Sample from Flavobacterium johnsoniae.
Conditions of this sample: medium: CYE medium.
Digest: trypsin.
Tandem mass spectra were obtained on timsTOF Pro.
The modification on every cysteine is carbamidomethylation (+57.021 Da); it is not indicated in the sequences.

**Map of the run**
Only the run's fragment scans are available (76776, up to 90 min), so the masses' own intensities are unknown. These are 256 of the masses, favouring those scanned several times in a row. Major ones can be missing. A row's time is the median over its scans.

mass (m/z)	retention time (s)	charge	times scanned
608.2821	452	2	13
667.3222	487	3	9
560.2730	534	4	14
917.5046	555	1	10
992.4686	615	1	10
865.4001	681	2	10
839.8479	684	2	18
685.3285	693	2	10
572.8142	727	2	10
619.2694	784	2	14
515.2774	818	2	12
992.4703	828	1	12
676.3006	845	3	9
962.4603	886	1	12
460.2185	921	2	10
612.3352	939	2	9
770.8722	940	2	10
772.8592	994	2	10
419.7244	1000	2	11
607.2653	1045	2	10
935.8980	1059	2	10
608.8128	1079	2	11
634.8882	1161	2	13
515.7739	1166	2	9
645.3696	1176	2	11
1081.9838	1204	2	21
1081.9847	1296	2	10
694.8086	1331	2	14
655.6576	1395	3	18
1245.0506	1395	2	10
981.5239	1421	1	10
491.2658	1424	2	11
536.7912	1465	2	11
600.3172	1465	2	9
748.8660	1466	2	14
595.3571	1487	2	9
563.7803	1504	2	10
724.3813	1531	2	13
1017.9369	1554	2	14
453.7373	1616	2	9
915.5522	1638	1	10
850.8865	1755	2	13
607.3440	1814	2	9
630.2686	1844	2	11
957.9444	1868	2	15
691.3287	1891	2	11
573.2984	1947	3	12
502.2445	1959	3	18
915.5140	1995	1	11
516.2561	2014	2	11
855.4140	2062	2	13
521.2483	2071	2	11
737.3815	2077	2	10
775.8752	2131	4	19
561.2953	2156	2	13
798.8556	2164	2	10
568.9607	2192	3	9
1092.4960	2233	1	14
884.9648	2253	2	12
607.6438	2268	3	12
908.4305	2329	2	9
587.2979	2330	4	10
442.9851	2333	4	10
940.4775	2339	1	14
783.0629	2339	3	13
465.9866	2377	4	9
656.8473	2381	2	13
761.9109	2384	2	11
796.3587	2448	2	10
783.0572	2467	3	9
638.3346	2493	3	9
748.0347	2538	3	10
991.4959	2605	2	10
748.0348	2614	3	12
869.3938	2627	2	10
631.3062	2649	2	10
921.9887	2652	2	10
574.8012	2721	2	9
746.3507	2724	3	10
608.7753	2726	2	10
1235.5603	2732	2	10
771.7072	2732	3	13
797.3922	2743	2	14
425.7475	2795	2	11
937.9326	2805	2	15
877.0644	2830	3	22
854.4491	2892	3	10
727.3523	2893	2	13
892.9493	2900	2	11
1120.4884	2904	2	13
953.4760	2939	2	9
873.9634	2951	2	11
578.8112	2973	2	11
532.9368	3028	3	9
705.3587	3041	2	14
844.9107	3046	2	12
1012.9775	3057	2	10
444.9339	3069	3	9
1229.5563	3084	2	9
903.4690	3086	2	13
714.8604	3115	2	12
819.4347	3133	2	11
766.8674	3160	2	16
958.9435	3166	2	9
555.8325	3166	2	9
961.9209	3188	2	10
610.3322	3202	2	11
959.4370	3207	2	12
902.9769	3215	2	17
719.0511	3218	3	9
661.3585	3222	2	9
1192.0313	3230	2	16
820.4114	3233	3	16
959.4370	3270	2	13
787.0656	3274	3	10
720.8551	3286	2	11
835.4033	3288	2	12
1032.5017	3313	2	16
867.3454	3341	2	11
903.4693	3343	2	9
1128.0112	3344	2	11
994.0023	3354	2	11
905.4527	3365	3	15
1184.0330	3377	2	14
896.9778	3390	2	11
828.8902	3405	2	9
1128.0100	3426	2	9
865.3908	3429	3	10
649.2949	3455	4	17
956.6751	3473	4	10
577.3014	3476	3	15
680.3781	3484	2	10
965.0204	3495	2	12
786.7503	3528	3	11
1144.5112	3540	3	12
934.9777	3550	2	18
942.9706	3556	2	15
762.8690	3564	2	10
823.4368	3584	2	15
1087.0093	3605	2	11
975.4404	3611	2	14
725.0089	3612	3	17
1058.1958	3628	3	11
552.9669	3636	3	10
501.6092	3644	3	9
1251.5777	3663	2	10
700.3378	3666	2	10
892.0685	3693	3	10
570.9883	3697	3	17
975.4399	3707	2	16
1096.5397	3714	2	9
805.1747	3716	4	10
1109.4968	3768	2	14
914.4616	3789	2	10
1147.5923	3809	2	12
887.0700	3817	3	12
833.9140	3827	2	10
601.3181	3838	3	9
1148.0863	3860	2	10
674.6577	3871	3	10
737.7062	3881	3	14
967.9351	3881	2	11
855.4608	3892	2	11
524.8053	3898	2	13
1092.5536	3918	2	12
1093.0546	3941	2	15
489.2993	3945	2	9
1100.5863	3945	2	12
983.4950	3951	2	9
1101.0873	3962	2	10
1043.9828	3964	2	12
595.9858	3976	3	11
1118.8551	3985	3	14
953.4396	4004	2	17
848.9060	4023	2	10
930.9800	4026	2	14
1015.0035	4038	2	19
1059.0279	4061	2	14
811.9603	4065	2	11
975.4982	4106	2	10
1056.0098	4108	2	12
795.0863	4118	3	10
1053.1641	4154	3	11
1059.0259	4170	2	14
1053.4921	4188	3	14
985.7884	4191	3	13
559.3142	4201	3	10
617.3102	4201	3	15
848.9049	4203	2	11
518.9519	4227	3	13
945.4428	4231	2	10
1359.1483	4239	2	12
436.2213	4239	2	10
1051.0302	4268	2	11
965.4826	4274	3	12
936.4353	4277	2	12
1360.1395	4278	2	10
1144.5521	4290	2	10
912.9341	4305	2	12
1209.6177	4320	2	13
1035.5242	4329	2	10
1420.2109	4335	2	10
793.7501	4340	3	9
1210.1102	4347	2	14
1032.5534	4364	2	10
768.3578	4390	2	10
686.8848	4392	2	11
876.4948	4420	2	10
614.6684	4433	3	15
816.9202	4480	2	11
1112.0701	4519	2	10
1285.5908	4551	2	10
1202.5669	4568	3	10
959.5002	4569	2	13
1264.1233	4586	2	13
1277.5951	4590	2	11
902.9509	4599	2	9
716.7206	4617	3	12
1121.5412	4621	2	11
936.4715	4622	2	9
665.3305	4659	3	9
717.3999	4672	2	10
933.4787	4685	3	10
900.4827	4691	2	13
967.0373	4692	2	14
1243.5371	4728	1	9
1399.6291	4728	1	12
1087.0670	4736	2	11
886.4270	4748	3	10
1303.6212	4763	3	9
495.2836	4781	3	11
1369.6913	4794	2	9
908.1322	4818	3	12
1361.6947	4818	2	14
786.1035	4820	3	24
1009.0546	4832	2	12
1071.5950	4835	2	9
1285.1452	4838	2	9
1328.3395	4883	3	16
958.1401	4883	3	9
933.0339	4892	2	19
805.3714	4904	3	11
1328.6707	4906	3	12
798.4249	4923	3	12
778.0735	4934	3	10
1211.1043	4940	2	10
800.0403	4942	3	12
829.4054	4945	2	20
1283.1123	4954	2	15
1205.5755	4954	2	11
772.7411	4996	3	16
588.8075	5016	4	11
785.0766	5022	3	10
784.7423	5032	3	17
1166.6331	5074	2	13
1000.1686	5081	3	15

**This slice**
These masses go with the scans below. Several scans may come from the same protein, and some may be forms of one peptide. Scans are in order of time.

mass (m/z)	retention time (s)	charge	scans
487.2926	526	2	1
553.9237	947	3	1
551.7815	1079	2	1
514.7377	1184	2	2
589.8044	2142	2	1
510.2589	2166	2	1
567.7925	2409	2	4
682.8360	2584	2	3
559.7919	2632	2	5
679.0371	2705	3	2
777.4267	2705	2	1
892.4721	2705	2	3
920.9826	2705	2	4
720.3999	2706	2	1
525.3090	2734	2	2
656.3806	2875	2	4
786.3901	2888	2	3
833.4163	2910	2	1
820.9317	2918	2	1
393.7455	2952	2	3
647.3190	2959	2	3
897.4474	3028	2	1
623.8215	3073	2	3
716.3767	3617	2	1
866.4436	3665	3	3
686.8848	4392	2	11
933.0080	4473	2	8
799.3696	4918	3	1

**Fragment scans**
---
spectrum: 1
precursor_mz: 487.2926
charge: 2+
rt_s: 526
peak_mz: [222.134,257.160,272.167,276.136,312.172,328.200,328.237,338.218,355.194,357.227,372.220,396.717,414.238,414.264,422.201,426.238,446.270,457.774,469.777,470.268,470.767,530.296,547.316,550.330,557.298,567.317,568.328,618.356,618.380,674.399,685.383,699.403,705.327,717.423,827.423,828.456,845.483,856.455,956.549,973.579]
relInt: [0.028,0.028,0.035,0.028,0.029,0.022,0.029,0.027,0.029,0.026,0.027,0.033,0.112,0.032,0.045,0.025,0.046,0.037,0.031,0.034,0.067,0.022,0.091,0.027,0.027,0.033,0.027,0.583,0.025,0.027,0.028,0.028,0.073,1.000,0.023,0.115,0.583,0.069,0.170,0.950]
Peptide candidates:
1) KQVATGITR, probability 99%
Protein: L-glutamate gamma-semialdehyde dehydrogenase (SAMN05444388_101152, A0A1M5FX64)
Assigned peaks: 257.16 = b2, 328.24 = a3, 338.22 = b3-H2O, 372.22 = y3-NH3, 414.24 = y8-H2O++, 446.27 = y4, 530.30 = y5-NH3, 547.32 = y5, 567.32 = b6-H2O, 618.36 = y6, 717.42 = y7, 828.46 = y8-NH3, 845.48 = y8, 973.58 = precursor

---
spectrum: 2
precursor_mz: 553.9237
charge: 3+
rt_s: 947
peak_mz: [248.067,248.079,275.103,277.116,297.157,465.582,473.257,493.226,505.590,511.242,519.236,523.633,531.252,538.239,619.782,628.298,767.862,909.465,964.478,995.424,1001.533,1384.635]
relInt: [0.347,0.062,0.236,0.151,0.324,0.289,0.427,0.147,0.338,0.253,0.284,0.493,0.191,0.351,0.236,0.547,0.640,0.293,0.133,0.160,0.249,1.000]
Peptide candidates:
1) GAFEYQGQKCSAASR, probability 60%
Protein: L-glutamate gamma-semialdehyde dehydrogenase (SAMN05444388_101152, A0A1M5FX64), if the peptide is right
Assigned peaks: 619.78 = y11-NH3++, 628.30 = y11++, 964.48 = y9, 1384.64 = y12

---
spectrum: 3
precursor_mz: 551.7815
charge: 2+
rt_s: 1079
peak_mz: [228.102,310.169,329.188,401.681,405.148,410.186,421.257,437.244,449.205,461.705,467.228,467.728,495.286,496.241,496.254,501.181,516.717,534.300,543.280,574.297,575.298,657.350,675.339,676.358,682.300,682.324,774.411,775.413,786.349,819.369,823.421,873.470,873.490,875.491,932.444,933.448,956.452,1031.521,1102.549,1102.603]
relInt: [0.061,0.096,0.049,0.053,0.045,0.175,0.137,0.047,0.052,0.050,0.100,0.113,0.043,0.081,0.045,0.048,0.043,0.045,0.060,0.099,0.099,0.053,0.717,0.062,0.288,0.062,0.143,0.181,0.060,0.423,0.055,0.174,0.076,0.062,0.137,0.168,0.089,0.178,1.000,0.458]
Peptide candidates:
1) AVIHEGSFDK, probability 99%
Protein: L-glutamate gamma-semialdehyde dehydrogenase (SAMN05444388_101152, A0A1M5FX64)
Assigned peaks: 410.19 = y7++, 421.26 = b4, 496.24 = y4, 682.30 = y6, 819.37 = y7, 823.42 = b8-H2O, 932.44 = y8, 956.45 = b9, 1031.52 = y9, 1102.55 = precursor

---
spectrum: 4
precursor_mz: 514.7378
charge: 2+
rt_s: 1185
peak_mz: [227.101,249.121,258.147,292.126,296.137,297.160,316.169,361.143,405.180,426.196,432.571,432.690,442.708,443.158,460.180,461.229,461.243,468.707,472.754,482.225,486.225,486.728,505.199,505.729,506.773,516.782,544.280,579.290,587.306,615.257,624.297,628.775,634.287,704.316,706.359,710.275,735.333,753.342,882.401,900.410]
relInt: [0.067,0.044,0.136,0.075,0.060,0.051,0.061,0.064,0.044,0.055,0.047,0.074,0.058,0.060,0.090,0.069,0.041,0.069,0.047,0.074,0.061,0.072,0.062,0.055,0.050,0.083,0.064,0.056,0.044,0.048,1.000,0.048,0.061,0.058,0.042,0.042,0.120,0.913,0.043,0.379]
Peptide candidates:
1) GAFEYQ[Deamidated]GQK, probability 60%
2) GAFEYQGQ[Deamidated]K, probability 40%
These differ only in where the modification sits.
Protein: L-glutamate gamma-semialdehyde dehydrogenase (SAMN05444388_101152, A0A1M5FX64)
Assigned peaks under the best match: 258.15 = y2-NH3, 405.18 = b4, 461.23 = y4, 486.23 = y8++, 486.73 = y8++ isotope, 505.73 = precursor-H2O++, 624.30 = y5, 735.33 = y6-H2O, 753.34 = y6, 882.40 = y7-H2O, 900.41 = y7

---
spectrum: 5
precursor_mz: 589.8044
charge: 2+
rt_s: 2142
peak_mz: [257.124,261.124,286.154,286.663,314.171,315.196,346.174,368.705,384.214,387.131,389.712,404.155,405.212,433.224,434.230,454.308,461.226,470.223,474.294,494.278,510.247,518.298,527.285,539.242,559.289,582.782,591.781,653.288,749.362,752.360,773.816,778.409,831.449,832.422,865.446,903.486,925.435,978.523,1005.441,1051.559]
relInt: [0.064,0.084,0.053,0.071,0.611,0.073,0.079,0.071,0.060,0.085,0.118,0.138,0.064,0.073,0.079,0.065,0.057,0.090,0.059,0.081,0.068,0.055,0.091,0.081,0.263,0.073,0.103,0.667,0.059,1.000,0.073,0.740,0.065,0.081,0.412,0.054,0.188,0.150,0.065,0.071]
Peptide candidates:
1) AEIIVGGNYDK, probability 99%
Protein: L-glutamate gamma-semialdehyde dehydrogenase (SAMN05444388_101152, A0A1M5FX64)
Assigned peaks: 314.17 = b3, 433.22 = y8++, 539.24 = y4, 653.29 = y6, 752.36 = y7, 865.45 = y8, 978.52 = y9

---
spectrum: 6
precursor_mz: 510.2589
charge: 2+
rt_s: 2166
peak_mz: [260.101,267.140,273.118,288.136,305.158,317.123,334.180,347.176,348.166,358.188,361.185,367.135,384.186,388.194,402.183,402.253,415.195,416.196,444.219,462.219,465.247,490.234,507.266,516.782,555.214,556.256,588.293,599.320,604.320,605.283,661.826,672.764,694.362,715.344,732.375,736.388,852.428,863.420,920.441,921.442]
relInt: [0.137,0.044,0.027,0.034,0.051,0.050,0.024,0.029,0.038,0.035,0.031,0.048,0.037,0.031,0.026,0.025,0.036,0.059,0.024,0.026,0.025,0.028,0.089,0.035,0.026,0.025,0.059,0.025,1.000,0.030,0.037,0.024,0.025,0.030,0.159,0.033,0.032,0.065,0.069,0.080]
Peptide candidates:
1) VGMQPFGGAR, probability 99%
Protein: L-glutamate gamma-semialdehyde dehydrogenase (SAMN05444388_101152, A0A1M5FX64)
Assigned peaks: 288.14 = b3, 416.20 = b4, 490.23 = y5-NH3, 507.27 = y5, 604.32 = y6, 715.34 = y7-NH3, 732.38 = y7, 863.42 = y8, 920.44 = y9, 921.44 = y9 isotope

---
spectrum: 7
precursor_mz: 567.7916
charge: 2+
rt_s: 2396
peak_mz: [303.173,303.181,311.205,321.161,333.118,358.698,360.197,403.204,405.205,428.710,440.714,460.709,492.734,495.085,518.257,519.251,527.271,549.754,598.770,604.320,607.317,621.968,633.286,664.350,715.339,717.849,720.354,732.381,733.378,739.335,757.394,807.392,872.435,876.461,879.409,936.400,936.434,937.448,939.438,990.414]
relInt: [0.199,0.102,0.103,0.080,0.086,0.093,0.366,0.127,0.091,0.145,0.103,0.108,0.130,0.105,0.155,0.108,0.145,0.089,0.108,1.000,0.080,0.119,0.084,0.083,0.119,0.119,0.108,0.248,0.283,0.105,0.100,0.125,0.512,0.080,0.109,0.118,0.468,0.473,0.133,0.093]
Against scan 6, the neutral mass is about 115.07 Da heavier. The peaks in common include that scan's y6 and y7. Moved by the same mass: scan 6's b3 to 403.20 (b4 here).
Peptide candidates:
1) VVGM[Oxidation]QPFGGAR, probability 99%
Protein: L-glutamate gamma-semialdehyde dehydrogenase (SAMN05444388_101152, A0A1M5FX64)
Assigned peaks: 303.18 = y3, 360.20 = y4, 403.20 = b4, 518.26 = y10++, 604.32 = y6, 715.34 = y7-NH3, 732.38 = y7, 872.44 = y9-CH4SO, 879.41 = y8, 936.43 = y9

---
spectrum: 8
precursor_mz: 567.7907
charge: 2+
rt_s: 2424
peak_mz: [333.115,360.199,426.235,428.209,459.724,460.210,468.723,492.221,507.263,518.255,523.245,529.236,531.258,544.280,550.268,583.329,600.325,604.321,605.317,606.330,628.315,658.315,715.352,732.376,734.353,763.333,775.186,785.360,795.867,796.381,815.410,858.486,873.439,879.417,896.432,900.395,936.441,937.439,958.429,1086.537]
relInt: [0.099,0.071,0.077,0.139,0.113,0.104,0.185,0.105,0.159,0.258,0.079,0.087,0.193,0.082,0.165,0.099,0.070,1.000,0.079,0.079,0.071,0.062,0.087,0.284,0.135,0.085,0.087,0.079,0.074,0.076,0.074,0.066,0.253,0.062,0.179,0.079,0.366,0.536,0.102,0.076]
Same precursor as scan 7 and at about the same time. Recurring here: that scan's y4, y6, y7, y8, y9 and y10++.
Peptide candidates:
1) VVGM[Oxidation]QPFGGAR, probability 99%
Protein: L-glutamate gamma-semialdehyde dehydrogenase (SAMN05444388_101152, A0A1M5FX64)
Assigned peaks: 360.20 = y4, 460.21 = y9-NH3++, 468.72 = y9++, 507.26 = y5, 518.26 = y10++, 531.26 = b5, 604.32 = y6, 628.32 = b6, 715.35 = y7-NH3, 732.38 = y7, 879.42 = y8, 936.44 = y9

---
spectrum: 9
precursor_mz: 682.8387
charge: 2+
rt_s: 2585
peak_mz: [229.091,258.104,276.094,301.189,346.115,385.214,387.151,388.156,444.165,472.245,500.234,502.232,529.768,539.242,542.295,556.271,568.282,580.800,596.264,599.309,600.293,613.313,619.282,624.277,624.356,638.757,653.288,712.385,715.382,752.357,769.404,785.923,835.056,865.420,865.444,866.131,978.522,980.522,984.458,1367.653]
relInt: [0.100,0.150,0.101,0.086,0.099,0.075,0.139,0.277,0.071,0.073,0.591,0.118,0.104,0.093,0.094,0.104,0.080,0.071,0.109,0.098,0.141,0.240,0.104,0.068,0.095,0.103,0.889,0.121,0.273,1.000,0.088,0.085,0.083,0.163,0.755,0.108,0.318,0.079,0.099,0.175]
Compared with scan 5, the neutral mass is about 186.07 Da heavier. The peaks in common include that scan's y4, y6, y7, y8 and y9. Moved by the same mass: scan 5's b3 to 500.23 (b5 here).
Peptide candidates:
1) ADAEIIVGGNYDK, probability 99%
Protein: L-glutamate gamma-semialdehyde dehydrogenase (SAMN05444388_101152, A0A1M5FX64)
Assigned peaks: 229.09 = GGN internal, 258.10 = b3, 387.15 = b4, 500.23 = b5, 539.24 = y4, 580.80 = y11-H2O++, 596.26 = y5, 613.31 = b6, 653.29 = y6, 712.39 = b7, 752.36 = y7, 769.40 = b8, 865.44 = y8, 978.52 = y9

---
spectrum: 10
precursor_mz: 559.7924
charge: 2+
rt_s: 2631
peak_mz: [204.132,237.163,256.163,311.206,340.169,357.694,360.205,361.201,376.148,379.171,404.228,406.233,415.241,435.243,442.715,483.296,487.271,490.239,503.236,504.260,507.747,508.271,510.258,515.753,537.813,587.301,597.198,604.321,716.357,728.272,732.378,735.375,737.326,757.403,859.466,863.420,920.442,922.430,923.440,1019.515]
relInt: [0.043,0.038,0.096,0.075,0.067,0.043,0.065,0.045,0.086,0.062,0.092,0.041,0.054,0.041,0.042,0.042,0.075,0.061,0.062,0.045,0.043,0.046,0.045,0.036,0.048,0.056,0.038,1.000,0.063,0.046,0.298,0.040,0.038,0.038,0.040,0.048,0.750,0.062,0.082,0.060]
Relative to scan 8, this peptide measures about 16.00 Da lighter. Recurring here: scan 8's y6 and y7. Shifted by that mass, divided by the ion's charge: that scan's y8 to 863.42, y9 to 920.44, y10++ to 510.26.
Peptide candidates:
1) VVGMQPFGGAR, probability 99%
Protein: L-glutamate gamma-semialdehyde dehydrogenase (SAMN05444388_101152, A0A1M5FX64)
Assigned peaks: 256.16 = b3, 490.24 = y5-NH3, 510.26 = y10++, 604.32 = y6, 732.38 = y7, 863.42 = y8, 920.44 = y9, 1019.52 = y10

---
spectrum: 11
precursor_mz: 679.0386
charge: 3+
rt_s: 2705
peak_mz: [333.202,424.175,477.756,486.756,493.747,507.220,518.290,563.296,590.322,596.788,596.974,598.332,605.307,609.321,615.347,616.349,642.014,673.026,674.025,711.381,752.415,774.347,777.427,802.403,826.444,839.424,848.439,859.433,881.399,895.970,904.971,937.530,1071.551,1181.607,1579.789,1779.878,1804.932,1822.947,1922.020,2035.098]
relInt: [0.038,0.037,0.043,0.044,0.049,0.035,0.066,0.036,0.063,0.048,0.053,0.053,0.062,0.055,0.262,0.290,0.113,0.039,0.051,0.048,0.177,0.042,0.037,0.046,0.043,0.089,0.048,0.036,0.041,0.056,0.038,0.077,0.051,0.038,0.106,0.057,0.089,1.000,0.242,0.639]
Peptide candidates:
1) IVGET[Dehydrated]GGKDFIIAHPSANVK, probability 25%
2) IVGE[Dehydrated]TGGKDFIIAHPSANVK, probability 15%
These differ only in where the modification sits.
Protein: L-glutamate gamma-semialdehyde dehydrogenase (SAMN05444388_101152, A0A1M5FX64), if the peptide is right
Assigned peaks under the best match: 493.75 = b10++, 518.29 = y5, 590.32 = y11-NH3++, 598.33 = b12-NH3++, 615.35 = y6, 673.03 = precursor-H2O+++, 752.42 = y7, 777.43 = y15++, 839.42 = b9, 1804.93 = y18-H2O, 1822.95 = y18, 1922.02 = y19, 2035.10 = precursor

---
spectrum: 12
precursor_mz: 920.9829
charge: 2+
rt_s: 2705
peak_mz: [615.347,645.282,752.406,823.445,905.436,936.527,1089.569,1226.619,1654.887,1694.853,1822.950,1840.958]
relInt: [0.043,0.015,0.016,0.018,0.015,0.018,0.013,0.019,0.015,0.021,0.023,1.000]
Peptide candidates:
1) GETGGKDFIIAHPSANVK, probability 90%
Protein: L-glutamate gamma-semialdehyde dehydrogenase (SAMN05444388_101152, A0A1M5FX64)
Assigned peaks: 615.35 = y6, 645.28 = b7, 752.41 = y7, 823.45 = y8, 905.44 = b9, 936.53 = y9, 1089.57 = b11, 1226.62 = b12, 1654.89 = y16, 1694.85 = b17, 1840.96 = precursor

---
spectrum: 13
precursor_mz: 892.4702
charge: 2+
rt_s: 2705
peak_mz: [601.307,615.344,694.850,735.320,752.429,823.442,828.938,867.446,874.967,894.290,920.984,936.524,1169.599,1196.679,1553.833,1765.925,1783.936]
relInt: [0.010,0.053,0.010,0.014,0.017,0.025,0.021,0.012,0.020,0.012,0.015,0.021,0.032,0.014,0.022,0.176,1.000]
Compared with scan 12, the neutral mass is about 57.03 Da lighter. Shared peaks include scan 12's y6, y8 and y9. Moved by the same mass: that scan's b12 to 1169.60 (b11 here).
Peptide candidates:
1) ETGGKDFIIAHPSANVK, probability 90%
Protein: L-glutamate gamma-semialdehyde dehydrogenase (SAMN05444388_101152, A0A1M5FX64)
Assigned peaks: 615.34 = y6, 735.32 = b7, 823.44 = y8, 936.52 = y9, 1169.60 = b11, 1196.68 = y11, 1553.83 = y15, 1783.94 = precursor

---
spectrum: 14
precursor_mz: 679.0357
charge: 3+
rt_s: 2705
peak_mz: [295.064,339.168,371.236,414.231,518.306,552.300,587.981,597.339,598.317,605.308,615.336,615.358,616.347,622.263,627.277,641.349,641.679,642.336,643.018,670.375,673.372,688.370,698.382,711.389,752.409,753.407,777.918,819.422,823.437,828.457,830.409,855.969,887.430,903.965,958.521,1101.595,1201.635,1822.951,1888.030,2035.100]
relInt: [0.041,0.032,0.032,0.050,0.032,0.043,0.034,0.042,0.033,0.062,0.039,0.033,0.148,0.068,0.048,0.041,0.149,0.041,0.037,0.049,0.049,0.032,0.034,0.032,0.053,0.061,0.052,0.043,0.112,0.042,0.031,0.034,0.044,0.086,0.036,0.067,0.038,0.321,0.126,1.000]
Peptide candidates:
1) IVGETGGKD[Dehydrated]FIIAHPSANVK, probability 25%
2) IVGET[Dehydrated]GGKDFIIAHPSANVK, probability 5%
These differ only in where the modification sits.
Protein: L-glutamate gamma-semialdehyde dehydrogenase (SAMN05444388_101152, A0A1M5FX64), if the peptide is right
Assigned peaks under the best match: 414.23 = y4-NH3, 597.34 = y6-H2O, 598.32 = y6-NH3, 615.34 = y6, 673.37 = precursor-NH3+++, 711.39 = y13++, 752.41 = y7, 823.44 = y8, 1822.95 = y18

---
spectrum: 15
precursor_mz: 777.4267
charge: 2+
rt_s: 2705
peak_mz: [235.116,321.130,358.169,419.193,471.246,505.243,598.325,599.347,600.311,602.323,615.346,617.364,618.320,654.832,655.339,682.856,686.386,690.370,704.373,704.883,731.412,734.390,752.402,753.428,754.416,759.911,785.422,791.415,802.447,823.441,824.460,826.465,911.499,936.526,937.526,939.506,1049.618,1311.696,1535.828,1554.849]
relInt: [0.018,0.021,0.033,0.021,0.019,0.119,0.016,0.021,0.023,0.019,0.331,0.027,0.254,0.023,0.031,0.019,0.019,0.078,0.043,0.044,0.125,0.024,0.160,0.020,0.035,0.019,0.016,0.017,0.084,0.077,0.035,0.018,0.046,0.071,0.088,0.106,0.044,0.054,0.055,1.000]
Against scan 13, this peptide measures about 230.09 Da lighter. Shared peaks include scan 13's y6, y8 and y9. Moved by the same mass: scan 13's b7 to 505.24 (b5 here), b11 to 939.51 (b9 here).
Peptide candidates:
1) GGKDFIIAHPSANVK, probability 99%
Protein: L-glutamate gamma-semialdehyde dehydrogenase (SAMN05444388_101152, A0A1M5FX64)
Assigned peaks: 358.17 = b4, 505.24 = b5, 598.33 = y6-NH3, 600.31 = b6-H2O, 615.35 = y6, 618.32 = b6, 654.83 = b13++, 655.34 = b13++ isotope, 704.37 = b14++, 731.41 = b7, 734.39 = y7-H2O, 752.40 = y7, 785.42 = b8-NH3, 802.45 = b8, 823.44 = y8, 936.53 = y9, 939.51 = b9, 1049.62 = y10, 1311.70 = y12

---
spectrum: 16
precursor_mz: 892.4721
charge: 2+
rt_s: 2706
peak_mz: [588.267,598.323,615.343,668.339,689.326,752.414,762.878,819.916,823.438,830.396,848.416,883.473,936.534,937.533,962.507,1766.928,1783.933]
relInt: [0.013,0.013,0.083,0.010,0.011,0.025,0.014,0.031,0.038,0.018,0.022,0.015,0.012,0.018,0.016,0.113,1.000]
The same precursor as scan 13 and at about the same time. Recurring here: scan 13's y6, y8 and y9.
Peptide candidates:
1) ETGGKDFIIAHPSANVK, probability 90%
Protein: L-glutamate gamma-semialdehyde dehydrogenase (SAMN05444388_101152, A0A1M5FX64)
Assigned peaks: 588.27 = b6, 598.32 = y6-NH3, 615.34 = y6, 668.34 = b13-H2O++, 752.41 = y7, 823.44 = y8, 830.40 = b8-H2O, 848.42 = b8, 883.47 = precursor-H2O++, 936.53 = y9, 1783.93 = precursor

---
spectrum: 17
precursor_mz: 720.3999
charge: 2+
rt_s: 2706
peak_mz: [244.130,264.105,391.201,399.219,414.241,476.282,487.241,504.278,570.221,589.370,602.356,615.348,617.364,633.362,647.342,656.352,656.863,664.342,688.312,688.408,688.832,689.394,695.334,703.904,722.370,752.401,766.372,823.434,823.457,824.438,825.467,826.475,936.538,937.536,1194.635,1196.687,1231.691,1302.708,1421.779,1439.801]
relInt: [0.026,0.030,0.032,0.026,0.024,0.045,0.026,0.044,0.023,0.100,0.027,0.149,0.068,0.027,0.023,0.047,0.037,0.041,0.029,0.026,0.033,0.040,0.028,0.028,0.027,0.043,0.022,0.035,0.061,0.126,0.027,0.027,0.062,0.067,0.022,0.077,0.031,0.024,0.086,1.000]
Against scan 15, this peptide measures about 114.05 Da lighter. Recurring here: scan 15's y6, y7, y8 and y9. Shifted by that mass, divided by the ion's charge: that scan's b6 to 504.28 (b4 here), b7 to 617.36 (b5 here), b8 to 688.41 (b6 here), b9 to 825.47 (b7 here), b14++ to 647.34 (b12++ here).
Peptide candidates:
1) KDFIIAHPSANVK, probability 99%
Protein: L-glutamate gamma-semialdehyde dehydrogenase (SAMN05444388_101152, A0A1M5FX64)
Assigned peaks: 244.13 = b2, 391.20 = b3, 414.24 = y4-NH3, 504.28 = b4, 589.37 = a5, 615.35 = y6, 617.36 = b5, 647.34 = b12++, 656.35 = y12++, 688.41 = b6, 752.40 = y7, 823.43 = y8, 825.47 = b7, 826.48 = b7 isotope, 936.54 = y9, 937.54 = y9 isotope, 1194.64 = b11, 1196.69 = y11, 1439.80 = precursor

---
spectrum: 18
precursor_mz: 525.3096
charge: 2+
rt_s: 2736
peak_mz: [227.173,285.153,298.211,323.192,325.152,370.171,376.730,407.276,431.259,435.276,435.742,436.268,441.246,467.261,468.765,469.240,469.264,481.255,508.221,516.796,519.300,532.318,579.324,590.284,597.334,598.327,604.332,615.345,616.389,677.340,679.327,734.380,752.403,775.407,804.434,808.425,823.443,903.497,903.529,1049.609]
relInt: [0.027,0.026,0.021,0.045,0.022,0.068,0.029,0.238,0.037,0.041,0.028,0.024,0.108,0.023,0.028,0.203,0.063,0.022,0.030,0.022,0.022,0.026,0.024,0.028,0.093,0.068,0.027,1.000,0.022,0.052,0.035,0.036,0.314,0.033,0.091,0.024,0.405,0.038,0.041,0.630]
Compared with scan 17, this peptide measures about 390.18 Da lighter. Shared peaks include that scan's y6, y7 and y8.
Peptide candidates:
1) IIAHPSANVK, probability 99%
Protein: L-glutamate gamma-semialdehyde dehydrogenase (SAMN05444388_101152, A0A1M5FX64)
Assigned peaks: 227.17 = b2, 285.15 = ANV internal, 298.21 = b3, 370.17 = PSAN internal, 431.26 = y4, 468.77 = y9++, 469.24 = PSANV internal, 516.80 = precursor-NH3++, 532.32 = b5, 597.33 = y6-H2O, 615.35 = y6, 752.40 = y7, 804.43 = b8, 823.44 = y8, 903.50 = b9, 1049.61 = precursor

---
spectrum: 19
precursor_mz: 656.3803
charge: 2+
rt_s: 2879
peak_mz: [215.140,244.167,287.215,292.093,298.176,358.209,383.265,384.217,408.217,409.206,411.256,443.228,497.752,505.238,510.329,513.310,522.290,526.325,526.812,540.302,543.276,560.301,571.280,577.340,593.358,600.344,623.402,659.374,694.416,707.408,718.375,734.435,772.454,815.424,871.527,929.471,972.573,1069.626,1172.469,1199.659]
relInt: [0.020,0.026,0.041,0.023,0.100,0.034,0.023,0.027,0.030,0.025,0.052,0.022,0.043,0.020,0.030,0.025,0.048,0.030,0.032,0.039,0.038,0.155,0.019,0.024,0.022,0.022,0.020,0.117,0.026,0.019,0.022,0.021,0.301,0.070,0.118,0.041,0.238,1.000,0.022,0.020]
Peptide candidates:
1) IEPTVIVTTNPK, probability 99%
Protein: L-glutamate gamma-semialdehyde dehydrogenase (SAMN05444388_101152, A0A1M5FX64)
Assigned peaks: 215.14 = a2, 244.17 = y2, 298.18 = PTV internal, 358.21 = y3, 510.33 = PTVIV internal, 522.29 = b5-H2O, 540.30 = b5, 543.28 = y5-NH3, 560.30 = y5, 659.37 = y6, 772.45 = y7, 871.53 = y8, 972.57 = y9, 1069.63 = y10

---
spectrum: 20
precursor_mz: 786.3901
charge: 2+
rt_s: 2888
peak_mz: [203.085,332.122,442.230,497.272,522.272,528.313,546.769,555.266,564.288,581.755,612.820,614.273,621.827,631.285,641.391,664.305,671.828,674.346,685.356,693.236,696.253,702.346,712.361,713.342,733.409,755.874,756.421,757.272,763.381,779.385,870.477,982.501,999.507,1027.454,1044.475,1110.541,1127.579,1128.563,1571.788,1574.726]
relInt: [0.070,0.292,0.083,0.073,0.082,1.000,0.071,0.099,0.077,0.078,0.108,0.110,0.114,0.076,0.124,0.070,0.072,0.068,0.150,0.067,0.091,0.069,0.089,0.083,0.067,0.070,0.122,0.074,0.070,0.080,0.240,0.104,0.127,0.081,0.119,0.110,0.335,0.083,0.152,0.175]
Peptide candidates:
1) MAELQENDLPQGVK, probability 99%
Protein: Cobalt-zinc-cadmium resistance protein CzcA (SAMN05444388_11475, A0A1M5UNZ8)
Assigned peaks: 203.09 = b2, 332.12 = b3, 442.23 = AELQ internal, 528.31 = y5, 555.27 = b5-H2O, 564.29 = y10++, 641.39 = y6, 685.36 = y12++, 712.36 = y13-NH3++, 756.42 = y7, 870.48 = y8, 982.50 = y9-NH3, 999.51 = y9, 1027.45 = b9-NH3, 1044.48 = b9, 1110.54 = y10-NH3, 1127.58 = y10

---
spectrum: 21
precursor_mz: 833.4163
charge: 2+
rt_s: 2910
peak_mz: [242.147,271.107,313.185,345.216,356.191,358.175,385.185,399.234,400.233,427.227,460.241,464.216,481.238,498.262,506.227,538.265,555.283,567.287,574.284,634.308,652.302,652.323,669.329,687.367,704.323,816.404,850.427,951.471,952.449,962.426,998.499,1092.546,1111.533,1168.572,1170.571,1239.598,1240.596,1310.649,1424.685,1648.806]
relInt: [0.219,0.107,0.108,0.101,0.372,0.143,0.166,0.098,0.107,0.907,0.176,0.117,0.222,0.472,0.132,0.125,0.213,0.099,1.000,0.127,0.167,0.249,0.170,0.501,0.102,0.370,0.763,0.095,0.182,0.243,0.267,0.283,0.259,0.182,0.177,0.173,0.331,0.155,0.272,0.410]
Peptide candidates:
1) LQNAAGNFYINDKPT, probability 99%
Protein: L-glutamate gamma-semialdehyde dehydrogenase (SAMN05444388_101152, A0A1M5FX64)
Assigned peaks: 242.15 = b2, 345.22 = y3, 356.19 = b3, 385.19 = QNAA internal, 399.23 = a4, 427.23 = b4, 460.24 = y4, 481.24 = b5-NH3, 498.26 = b5, 506.23 = YIND internal, 538.27 = b6-NH3, 555.28 = b6, 574.28 = y5, 652.30 = b7-NH3, 669.33 = b7, 687.37 = y6, 704.32 = y13-NH3++, 816.40 = b8, 850.43 = y7, 962.43 = b9-NH3, 1092.55 = b10, 1111.53 = y9, 1168.57 = y10, 1239.60 = y11, 1310.65 = y12, 1424.69 = y13

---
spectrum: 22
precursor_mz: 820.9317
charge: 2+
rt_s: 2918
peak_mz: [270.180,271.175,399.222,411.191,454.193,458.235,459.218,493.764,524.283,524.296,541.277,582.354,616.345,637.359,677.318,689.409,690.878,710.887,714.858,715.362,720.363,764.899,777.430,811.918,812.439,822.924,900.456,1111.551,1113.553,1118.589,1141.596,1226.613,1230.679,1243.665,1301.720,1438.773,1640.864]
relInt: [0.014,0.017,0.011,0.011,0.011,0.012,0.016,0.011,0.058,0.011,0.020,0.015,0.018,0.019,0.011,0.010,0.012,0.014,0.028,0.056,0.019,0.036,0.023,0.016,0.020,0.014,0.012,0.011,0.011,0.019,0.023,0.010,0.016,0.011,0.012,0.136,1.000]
Peptide candidates:
1) IVGETGGKDFIIAHPS, probability 99%
Protein: L-glutamate gamma-semialdehyde dehydrogenase (SAMN05444388_101152, A0A1M5FX64)
Assigned peaks: 270.18 = b3, 399.22 = b4, 411.19 = y4, 524.28 = y5, 637.36 = y6, 710.89 = b14-H2O++, 714.86 = y14++, 811.92 = precursor-H2O++, 1141.60 = y11, 1230.68 = b12, 1301.72 = b13, 1438.77 = b14, 1640.86 = precursor

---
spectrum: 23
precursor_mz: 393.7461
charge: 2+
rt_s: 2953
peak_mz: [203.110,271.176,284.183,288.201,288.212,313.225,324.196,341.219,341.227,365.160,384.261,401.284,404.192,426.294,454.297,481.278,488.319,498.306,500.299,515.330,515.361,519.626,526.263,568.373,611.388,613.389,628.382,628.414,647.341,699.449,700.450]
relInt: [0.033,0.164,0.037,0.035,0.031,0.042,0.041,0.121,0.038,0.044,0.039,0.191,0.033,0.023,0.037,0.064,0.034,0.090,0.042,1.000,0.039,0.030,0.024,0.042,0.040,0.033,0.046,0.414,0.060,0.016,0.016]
Peptide candidates:
1) SALNLLR, probability 99%
Protein: L-glutamate gamma-semialdehyde dehydrogenase (SAMN05444388_101152, A0A1M5FX64)
Assigned peaks: 271.18 = y2-NH3, 288.20 = y2, 341.22 = LNL internal, 384.26 = y3-NH3, 401.28 = y3, 454.30 = LNLL internal, 481.28 = b5-H2O, 498.31 = y4-NH3, 515.33 = y4, 611.39 = y5-NH3, 628.41 = y5, 699.45 = y6

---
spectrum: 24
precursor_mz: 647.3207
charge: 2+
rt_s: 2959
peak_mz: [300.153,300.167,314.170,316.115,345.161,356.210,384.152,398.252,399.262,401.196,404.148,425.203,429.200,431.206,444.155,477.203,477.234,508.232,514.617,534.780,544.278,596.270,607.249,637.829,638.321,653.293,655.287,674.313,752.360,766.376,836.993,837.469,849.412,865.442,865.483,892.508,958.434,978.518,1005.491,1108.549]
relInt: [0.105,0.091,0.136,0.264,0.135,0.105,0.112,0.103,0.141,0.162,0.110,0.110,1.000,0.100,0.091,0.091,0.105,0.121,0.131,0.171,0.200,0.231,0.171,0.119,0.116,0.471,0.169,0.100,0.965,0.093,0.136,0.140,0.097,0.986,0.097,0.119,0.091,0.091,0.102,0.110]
Relative to scan 9, the neutral mass is about 71.04 Da lighter. The peaks in common include scan 9's y5, y6, y7 and y8. Moved by the same mass: that scan's b4 to 316.12 (b3 here), b5 to 429.20 (b4 here).
Peptide candidates:
1) DAEIIVGGNYDK, probability 99%
Protein: L-glutamate gamma-semialdehyde dehydrogenase (SAMN05444388_101152, A0A1M5FX64)
Assigned peaks: 314.17 = AEI internal, 316.12 = b3, 425.20 = y3, 429.20 = b4, 596.27 = y5, 638.32 = precursor-H2O++, 653.29 = y6, 752.36 = y7, 865.44 = y8

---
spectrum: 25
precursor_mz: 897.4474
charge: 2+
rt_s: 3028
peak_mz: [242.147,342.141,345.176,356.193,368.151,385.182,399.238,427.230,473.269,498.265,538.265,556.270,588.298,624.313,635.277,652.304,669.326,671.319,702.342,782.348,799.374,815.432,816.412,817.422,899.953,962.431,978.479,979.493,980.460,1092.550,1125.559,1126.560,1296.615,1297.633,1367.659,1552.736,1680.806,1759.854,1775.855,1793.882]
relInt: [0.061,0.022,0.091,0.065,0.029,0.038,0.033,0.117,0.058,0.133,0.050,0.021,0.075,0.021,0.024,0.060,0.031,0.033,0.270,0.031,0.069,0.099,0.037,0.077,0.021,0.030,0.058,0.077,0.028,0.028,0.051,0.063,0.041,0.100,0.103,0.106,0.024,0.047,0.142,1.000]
Relative to scan 21, the neutral mass is about 128.06 Da heavier. Shared peaks include that scan's b2, b3, b4, b5, b7, b8 and b10. Shifted by that mass: scan 21's y3 to 473.27 (y5 here), y4 to 588.30 (y6 here), y5 to 702.34 (y7 here), y6 to 815.43 (y8 here), y7 to 978.48 (y9 here).
Peptide candidates:
1) LQNAAGNFYINDKPTGA, probability 99%
Protein: L-glutamate gamma-semialdehyde dehydrogenase (SAMN05444388_101152, A0A1M5FX64)
Assigned peaks: 242.15 = b2, 345.18 = y4, 356.19 = b3, 385.18 = QNAA internal, 399.24 = a4, 427.23 = b4, 473.27 = y5, 498.27 = b5, 538.27 = b6-NH3, 588.30 = y6, 652.30 = b7-NH3, 669.33 = b7, 702.34 = y7, 799.37 = b8-NH3, 815.43 = y8, 816.41 = b8, 962.43 = b9-NH3, 978.48 = y9, 1092.55 = b10, 1125.56 = y10, 1126.56 = y10 isotope, 1296.62 = y12, 1367.66 = y13, 1552.74 = y15, 1680.81 = y16, 1793.88 = precursor

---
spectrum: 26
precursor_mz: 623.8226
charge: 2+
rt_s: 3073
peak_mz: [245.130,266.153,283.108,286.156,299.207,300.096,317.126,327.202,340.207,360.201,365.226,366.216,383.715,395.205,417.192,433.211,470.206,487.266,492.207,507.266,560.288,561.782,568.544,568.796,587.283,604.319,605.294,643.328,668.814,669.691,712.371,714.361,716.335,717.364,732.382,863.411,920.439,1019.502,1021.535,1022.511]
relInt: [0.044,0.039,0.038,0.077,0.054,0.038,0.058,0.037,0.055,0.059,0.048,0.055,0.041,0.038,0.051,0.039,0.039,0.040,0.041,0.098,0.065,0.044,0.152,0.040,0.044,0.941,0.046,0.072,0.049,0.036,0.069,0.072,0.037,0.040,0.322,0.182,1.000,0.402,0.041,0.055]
Relative to scan 10, the neutral mass is about 128.06 Da heavier. Shared peaks include scan 10's y6, y7, y8, y9 and y10.
Peptide candidates:
1) GAVVGMQPFGGAR, probability 99%
Protein: L-glutamate gamma-semialdehyde dehydrogenase (SAMN05444388_101152, A0A1M5FX64)
Assigned peaks: 245.13 = PF internal, 286.16 = y3-NH3, 299.21 = a4, 317.13 = GMQ internal, 327.20 = b4, 360.20 = y4, 366.22 = b5-H2O, 507.27 = y5, 587.28 = y6-NH3, 604.32 = y6, 643.33 = b7, 732.38 = y7, 863.41 = y8, 920.44 = y9, 1019.50 = y10

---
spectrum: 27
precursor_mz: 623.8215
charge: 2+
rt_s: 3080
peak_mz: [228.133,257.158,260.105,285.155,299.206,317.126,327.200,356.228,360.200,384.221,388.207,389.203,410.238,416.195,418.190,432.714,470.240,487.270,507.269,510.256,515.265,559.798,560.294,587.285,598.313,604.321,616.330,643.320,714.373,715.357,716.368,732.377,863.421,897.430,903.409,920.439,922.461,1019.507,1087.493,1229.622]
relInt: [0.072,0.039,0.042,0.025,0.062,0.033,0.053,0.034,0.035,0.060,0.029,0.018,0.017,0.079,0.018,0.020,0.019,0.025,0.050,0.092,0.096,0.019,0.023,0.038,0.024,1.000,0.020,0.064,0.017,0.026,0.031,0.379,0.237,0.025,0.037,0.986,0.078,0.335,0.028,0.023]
Same precursor as scan 26 and at about the same time. The peaks in common include scan 26's b7, y4, y5, y6, y7, y8, y9 and y10.
Peptide candidates:
1) GAVVGMQPFGGAR, probability 99%
Protein: L-glutamate gamma-semialdehyde dehydrogenase (SAMN05444388_101152, A0A1M5FX64)
Assigned peaks: 228.13 = b3, 260.11 = MQ internal, 299.21 = a4, 317.13 = GMQ internal, 327.20 = b4, 356.23 = a5, 360.20 = y4, 384.22 = b5, 416.20 = VGMQ internal, 487.27 = a6, 507.27 = y5, 510.26 = y10++, 515.27 = b6, 559.80 = y11++, 587.29 = y6-NH3, 604.32 = y6, 643.32 = b7, 715.36 = y7-NH3, 732.38 = y7, 863.42 = y8, 903.41 = y9-NH3, 920.44 = y9, 1019.51 = y10

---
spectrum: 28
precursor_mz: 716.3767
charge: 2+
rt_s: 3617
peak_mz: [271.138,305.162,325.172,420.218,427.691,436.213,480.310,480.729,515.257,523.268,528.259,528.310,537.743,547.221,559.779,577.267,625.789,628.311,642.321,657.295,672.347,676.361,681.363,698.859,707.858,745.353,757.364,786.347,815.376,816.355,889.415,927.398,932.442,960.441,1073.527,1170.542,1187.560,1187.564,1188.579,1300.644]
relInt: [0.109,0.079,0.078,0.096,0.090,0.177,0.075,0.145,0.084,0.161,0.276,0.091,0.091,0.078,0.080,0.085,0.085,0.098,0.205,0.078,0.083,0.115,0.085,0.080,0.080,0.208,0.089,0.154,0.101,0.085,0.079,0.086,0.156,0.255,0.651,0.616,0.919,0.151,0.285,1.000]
Peptide candidates:
1) ASGTNDKAGSALNLL, probability 70%
Protein: L-glutamate gamma-semialdehyde dehydrogenase (SAMN05444388_101152, A0A1M5FX64), if the peptide is right
Assigned peaks: 480.73 = b11++, 528.26 = b12-H2O++, 642.32 = b14-NH3++, 657.30 = b7-NH3, 672.35 = y14-NH3++, 707.86 = precursor-NH3++, 745.35 = b8, 889.42 = b10, 932.44 = a11, 960.44 = b11, 1073.53 = b12, 1170.54 = b13-NH3, 1187.56 = b13, 1300.64 = b14

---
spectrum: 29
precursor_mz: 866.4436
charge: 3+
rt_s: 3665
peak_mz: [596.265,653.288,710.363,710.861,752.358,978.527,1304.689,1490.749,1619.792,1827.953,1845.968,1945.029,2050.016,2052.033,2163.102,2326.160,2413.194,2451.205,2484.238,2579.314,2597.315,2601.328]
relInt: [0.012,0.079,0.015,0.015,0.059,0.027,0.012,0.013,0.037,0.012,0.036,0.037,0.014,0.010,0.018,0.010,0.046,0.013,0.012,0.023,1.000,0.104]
Compared with scan 9, the neutral mass is about 1232.65 Da heavier. Recurring here: that scan's y5, y6, y7 and y9. Moved by the same mass: scan 9's b3 to 1490.75 (b14 here), b4 to 1619.79 (b15 here), b6 to 1845.97 (b17 here), b7 to 1945.03 (b18 here).
Peptide candidates:
1) LASYIDQAKKDADAEIIVGGNYDK, probability 99%
Protein: L-glutamate gamma-semialdehyde dehydrogenase (SAMN05444388_101152, A0A1M5FX64)
Assigned peaks: 596.27 = y5, 653.29 = y6, 710.36 = b13++, 710.86 = b13++ isotope, 752.36 = y7, 978.53 = y9, 1304.69 = b12, 1490.75 = b14, 1619.79 = b15, 1827.95 = b17-H2O, 1845.97 = b17, 1945.03 = b18, 2050.02 = y19, 2163.10 = y20, 2326.16 = y21, 2413.19 = y22, 2451.21 = b23, 2484.24 = y23, 2597.32 = precursor

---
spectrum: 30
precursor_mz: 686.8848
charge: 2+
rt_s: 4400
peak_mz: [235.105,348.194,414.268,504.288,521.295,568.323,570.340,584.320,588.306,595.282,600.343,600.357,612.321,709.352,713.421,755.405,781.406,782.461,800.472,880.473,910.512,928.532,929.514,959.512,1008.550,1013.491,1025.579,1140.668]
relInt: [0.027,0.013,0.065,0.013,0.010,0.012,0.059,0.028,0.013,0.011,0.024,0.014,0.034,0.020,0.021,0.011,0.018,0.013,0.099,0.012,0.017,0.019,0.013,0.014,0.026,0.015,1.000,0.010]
Peptide candidates:
1) AYIPQSLWPAVK, probability 99%
Protein: L-glutamate gamma-semialdehyde dehydrogenase (SAMN05444388_101152, A0A1M5FX64)
Assigned peaks: 235.11 = b2, 348.19 = b3, 414.27 = y4, 504.29 = y9-H2O++, 600.36 = y5, 612.32 = PQSLW internal, 713.42 = y6, 755.41 = b7-H2O, 782.46 = y7-H2O, 800.47 = y7, 910.51 = y8-H2O, 928.53 = y8, 959.51 = b8, 1008.55 = y9-NH3, 1025.58 = y9

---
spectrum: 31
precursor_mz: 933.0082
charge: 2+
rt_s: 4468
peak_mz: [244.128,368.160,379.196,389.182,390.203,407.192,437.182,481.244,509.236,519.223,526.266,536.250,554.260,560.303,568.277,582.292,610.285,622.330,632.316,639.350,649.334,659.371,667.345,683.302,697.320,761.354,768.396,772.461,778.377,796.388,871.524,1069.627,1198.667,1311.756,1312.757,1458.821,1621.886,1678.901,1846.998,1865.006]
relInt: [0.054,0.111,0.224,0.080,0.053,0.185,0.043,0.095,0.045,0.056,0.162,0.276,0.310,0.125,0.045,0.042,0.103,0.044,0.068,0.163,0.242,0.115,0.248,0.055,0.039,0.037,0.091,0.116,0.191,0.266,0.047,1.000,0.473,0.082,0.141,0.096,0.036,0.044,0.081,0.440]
Compared with scan 19, the neutral mass is about 553.26 Da heavier. Shared peaks include scan 19's y5, y6, y7, y8 and y10.
Peptide candidates:
1) SVGYFIEPTVIVTTNPK, probability 99%
Protein: L-glutamate gamma-semialdehyde dehydrogenase (SAMN05444388_101152, A0A1M5FX64)
Assigned peaks: 244.13 = b3, 368.16 = GYF internal, 379.20 = a4, 389.18 = b4-H2O, 390.20 = FIE internal, 407.19 = b4, 481.24 = GYFI internal, 526.27 = a5, 536.25 = b5-H2O, 554.26 = b5, 560.30 = y5, 639.35 = a6, 649.33 = b6-H2O, 659.37 = y6, 667.35 = b6, 768.40 = a7, 772.46 = y7, 778.38 = b7-H2O, 796.39 = b7, 871.52 = y8, 1069.63 = y10, 1198.67 = y11, 1311.76 = y12, 1458.82 = y13, 1621.89 = y14, 1678.90 = y15, 1865.01 = precursor

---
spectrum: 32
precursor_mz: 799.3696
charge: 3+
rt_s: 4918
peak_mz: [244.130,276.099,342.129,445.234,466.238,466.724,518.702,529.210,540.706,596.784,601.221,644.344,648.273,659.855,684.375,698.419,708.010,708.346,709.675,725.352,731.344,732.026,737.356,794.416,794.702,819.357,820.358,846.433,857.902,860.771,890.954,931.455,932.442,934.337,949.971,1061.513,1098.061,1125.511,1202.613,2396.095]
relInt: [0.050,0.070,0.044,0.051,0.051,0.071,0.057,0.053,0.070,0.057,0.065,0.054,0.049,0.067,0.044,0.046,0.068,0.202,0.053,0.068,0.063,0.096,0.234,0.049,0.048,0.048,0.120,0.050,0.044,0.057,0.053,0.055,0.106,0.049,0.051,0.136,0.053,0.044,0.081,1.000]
Peptide candidates:
1) M[Oxidation]GS[Dehydrated]PEDFGNFITAVIHEGSFDK, probability 15%
2) M[Oxidation]GSPED[Dehydrated]FGNFITAVIHEGSFDK, probability 10%
3) M[Oxidation]GSPE[Dehydrated]DFGNFITAVIHEGSFDK, probability 10%
These differ only in where the modification sits.
Protein: L-glutamate gamma-semialdehyde dehydrogenase (SAMN05444388_101152, A0A1M5FX64), if the peptide is right
Assigned peaks under the best match: 244.13 = y2-H2O, 466.72 = y8++, 731.34 = y20+++, 819.36 = y7, 932.44 = y8

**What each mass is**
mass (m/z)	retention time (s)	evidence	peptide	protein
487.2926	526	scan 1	KQVATGITR	L-glutamate gamma-semialdehyde dehydrogenase (A0A1M5FX64)
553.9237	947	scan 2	GAFEYQGQKCSAASR (uncertain)	L-glutamate gamma-semialdehyde dehydrogenase (A0A1M5FX64), if the peptide is right
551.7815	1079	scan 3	AVIHEGSFDK	L-glutamate gamma-semialdehyde dehydrogenase (A0A1M5FX64)
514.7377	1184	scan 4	GAFEYQ[Deamidated]GQK (site uncertain)	L-glutamate gamma-semialdehyde dehydrogenase (A0A1M5FX64)
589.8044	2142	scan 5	AEIIVGGNYDK	L-glutamate gamma-semialdehyde dehydrogenase (A0A1M5FX64)
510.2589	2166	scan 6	VGMQPFGGAR	L-glutamate gamma-semialdehyde dehydrogenase (A0A1M5FX64)
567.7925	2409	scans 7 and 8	VVGM[Oxidation]QPFGGAR	L-glutamate gamma-semialdehyde dehydrogenase (A0A1M5FX64)
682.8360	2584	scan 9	ADAEIIVGGNYDK	L-glutamate gamma-semialdehyde dehydrogenase (A0A1M5FX64)
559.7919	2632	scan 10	VVGMQPFGGAR	L-glutamate gamma-semialdehyde dehydrogenase (A0A1M5FX64)
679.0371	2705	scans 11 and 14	IVGET[Dehydrated]GGKDFIIAHPSANVK (only a guess)	L-glutamate gamma-semialdehyde dehydrogenase (A0A1M5FX64), if the peptide is right
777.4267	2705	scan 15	GGKDFIIAHPSANVK	L-glutamate gamma-semialdehyde dehydrogenase (A0A1M5FX64)
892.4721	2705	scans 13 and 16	ETGGKDFIIAHPSANVK	L-glutamate gamma-semialdehyde dehydrogenase (A0A1M5FX64)
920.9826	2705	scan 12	GETGGKDFIIAHPSANVK	L-glutamate gamma-semialdehyde dehydrogenase (A0A1M5FX64)
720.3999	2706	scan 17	KDFIIAHPSANVK	L-glutamate gamma-semialdehyde dehydrogenase (A0A1M5FX64)
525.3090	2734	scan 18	IIAHPSANVK	L-glutamate gamma-semialdehyde dehydrogenase (A0A1M5FX64)
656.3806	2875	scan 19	IEPTVIVTTNPK	L-glutamate gamma-semialdehyde dehydrogenase (A0A1M5FX64)
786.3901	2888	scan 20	MAELQENDLPQGVK	Cobalt-zinc-cadmium resistance protein CzcA (A0A1M5UNZ8)
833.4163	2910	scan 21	LQNAAGNFYINDKPT	L-glutamate gamma-semialdehyde dehydrogenase (A0A1M5FX64)
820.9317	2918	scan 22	IVGETGGKDFIIAHPS	L-glutamate gamma-semialdehyde dehydrogenase (A0A1M5FX64)
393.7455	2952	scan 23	SALNLLR	L-glutamate gamma-semialdehyde dehydrogenase (A0A1M5FX64)
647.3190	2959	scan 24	DAEIIVGGNYDK	L-glutamate gamma-semialdehyde dehydrogenase (A0A1M5FX64)
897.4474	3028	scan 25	LQNAAGNFYINDKPTGA	L-glutamate gamma-semialdehyde dehydrogenase (A0A1M5FX64)
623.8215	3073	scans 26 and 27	GAVVGMQPFGGAR	L-glutamate gamma-semialdehyde dehydrogenase (A0A1M5FX64)
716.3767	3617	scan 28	ASGTNDKAGSALNLL (uncertain)	L-glutamate gamma-semialdehyde dehydrogenase (A0A1M5FX64), if the peptide is right
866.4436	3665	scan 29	LASYIDQAKKDADAEIIVGGNYDK	L-glutamate gamma-semialdehyde dehydrogenase (A0A1M5FX64)
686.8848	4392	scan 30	AYIPQSLWPAVK	L-glutamate gamma-semialdehyde dehydrogenase (A0A1M5FX64)
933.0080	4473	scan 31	SVGYFIEPTVIVTTNPK	L-glutamate gamma-semialdehyde dehydrogenase (A0A1M5FX64)
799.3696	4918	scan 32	M[Oxidation]GS[Dehydrated]PEDFGNFITAVIHEGSFDK (only a guess)	L-glutamate gamma-semialdehyde dehydrogenase (A0A1M5FX64), if the peptide is right

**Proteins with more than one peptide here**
- Scans 1, 3, 4, 5, 6, 7, 8, 9, 10, 12, 13, 15, 16, 17, 18, 19, 21, 22, 23, 24, 25, 26, 27, 29, 30 and 31: 22 peptides of L-glutamate gamma-semialdehyde dehydrogenase (SAMN05444388_101152, A0A1M5FX64). These scans cover residues 290-326, 333-344, 368-418, 475-502 and 512-518 of its 541 residues. Scans 2, 11, 14, 28 and 32 may belong here too.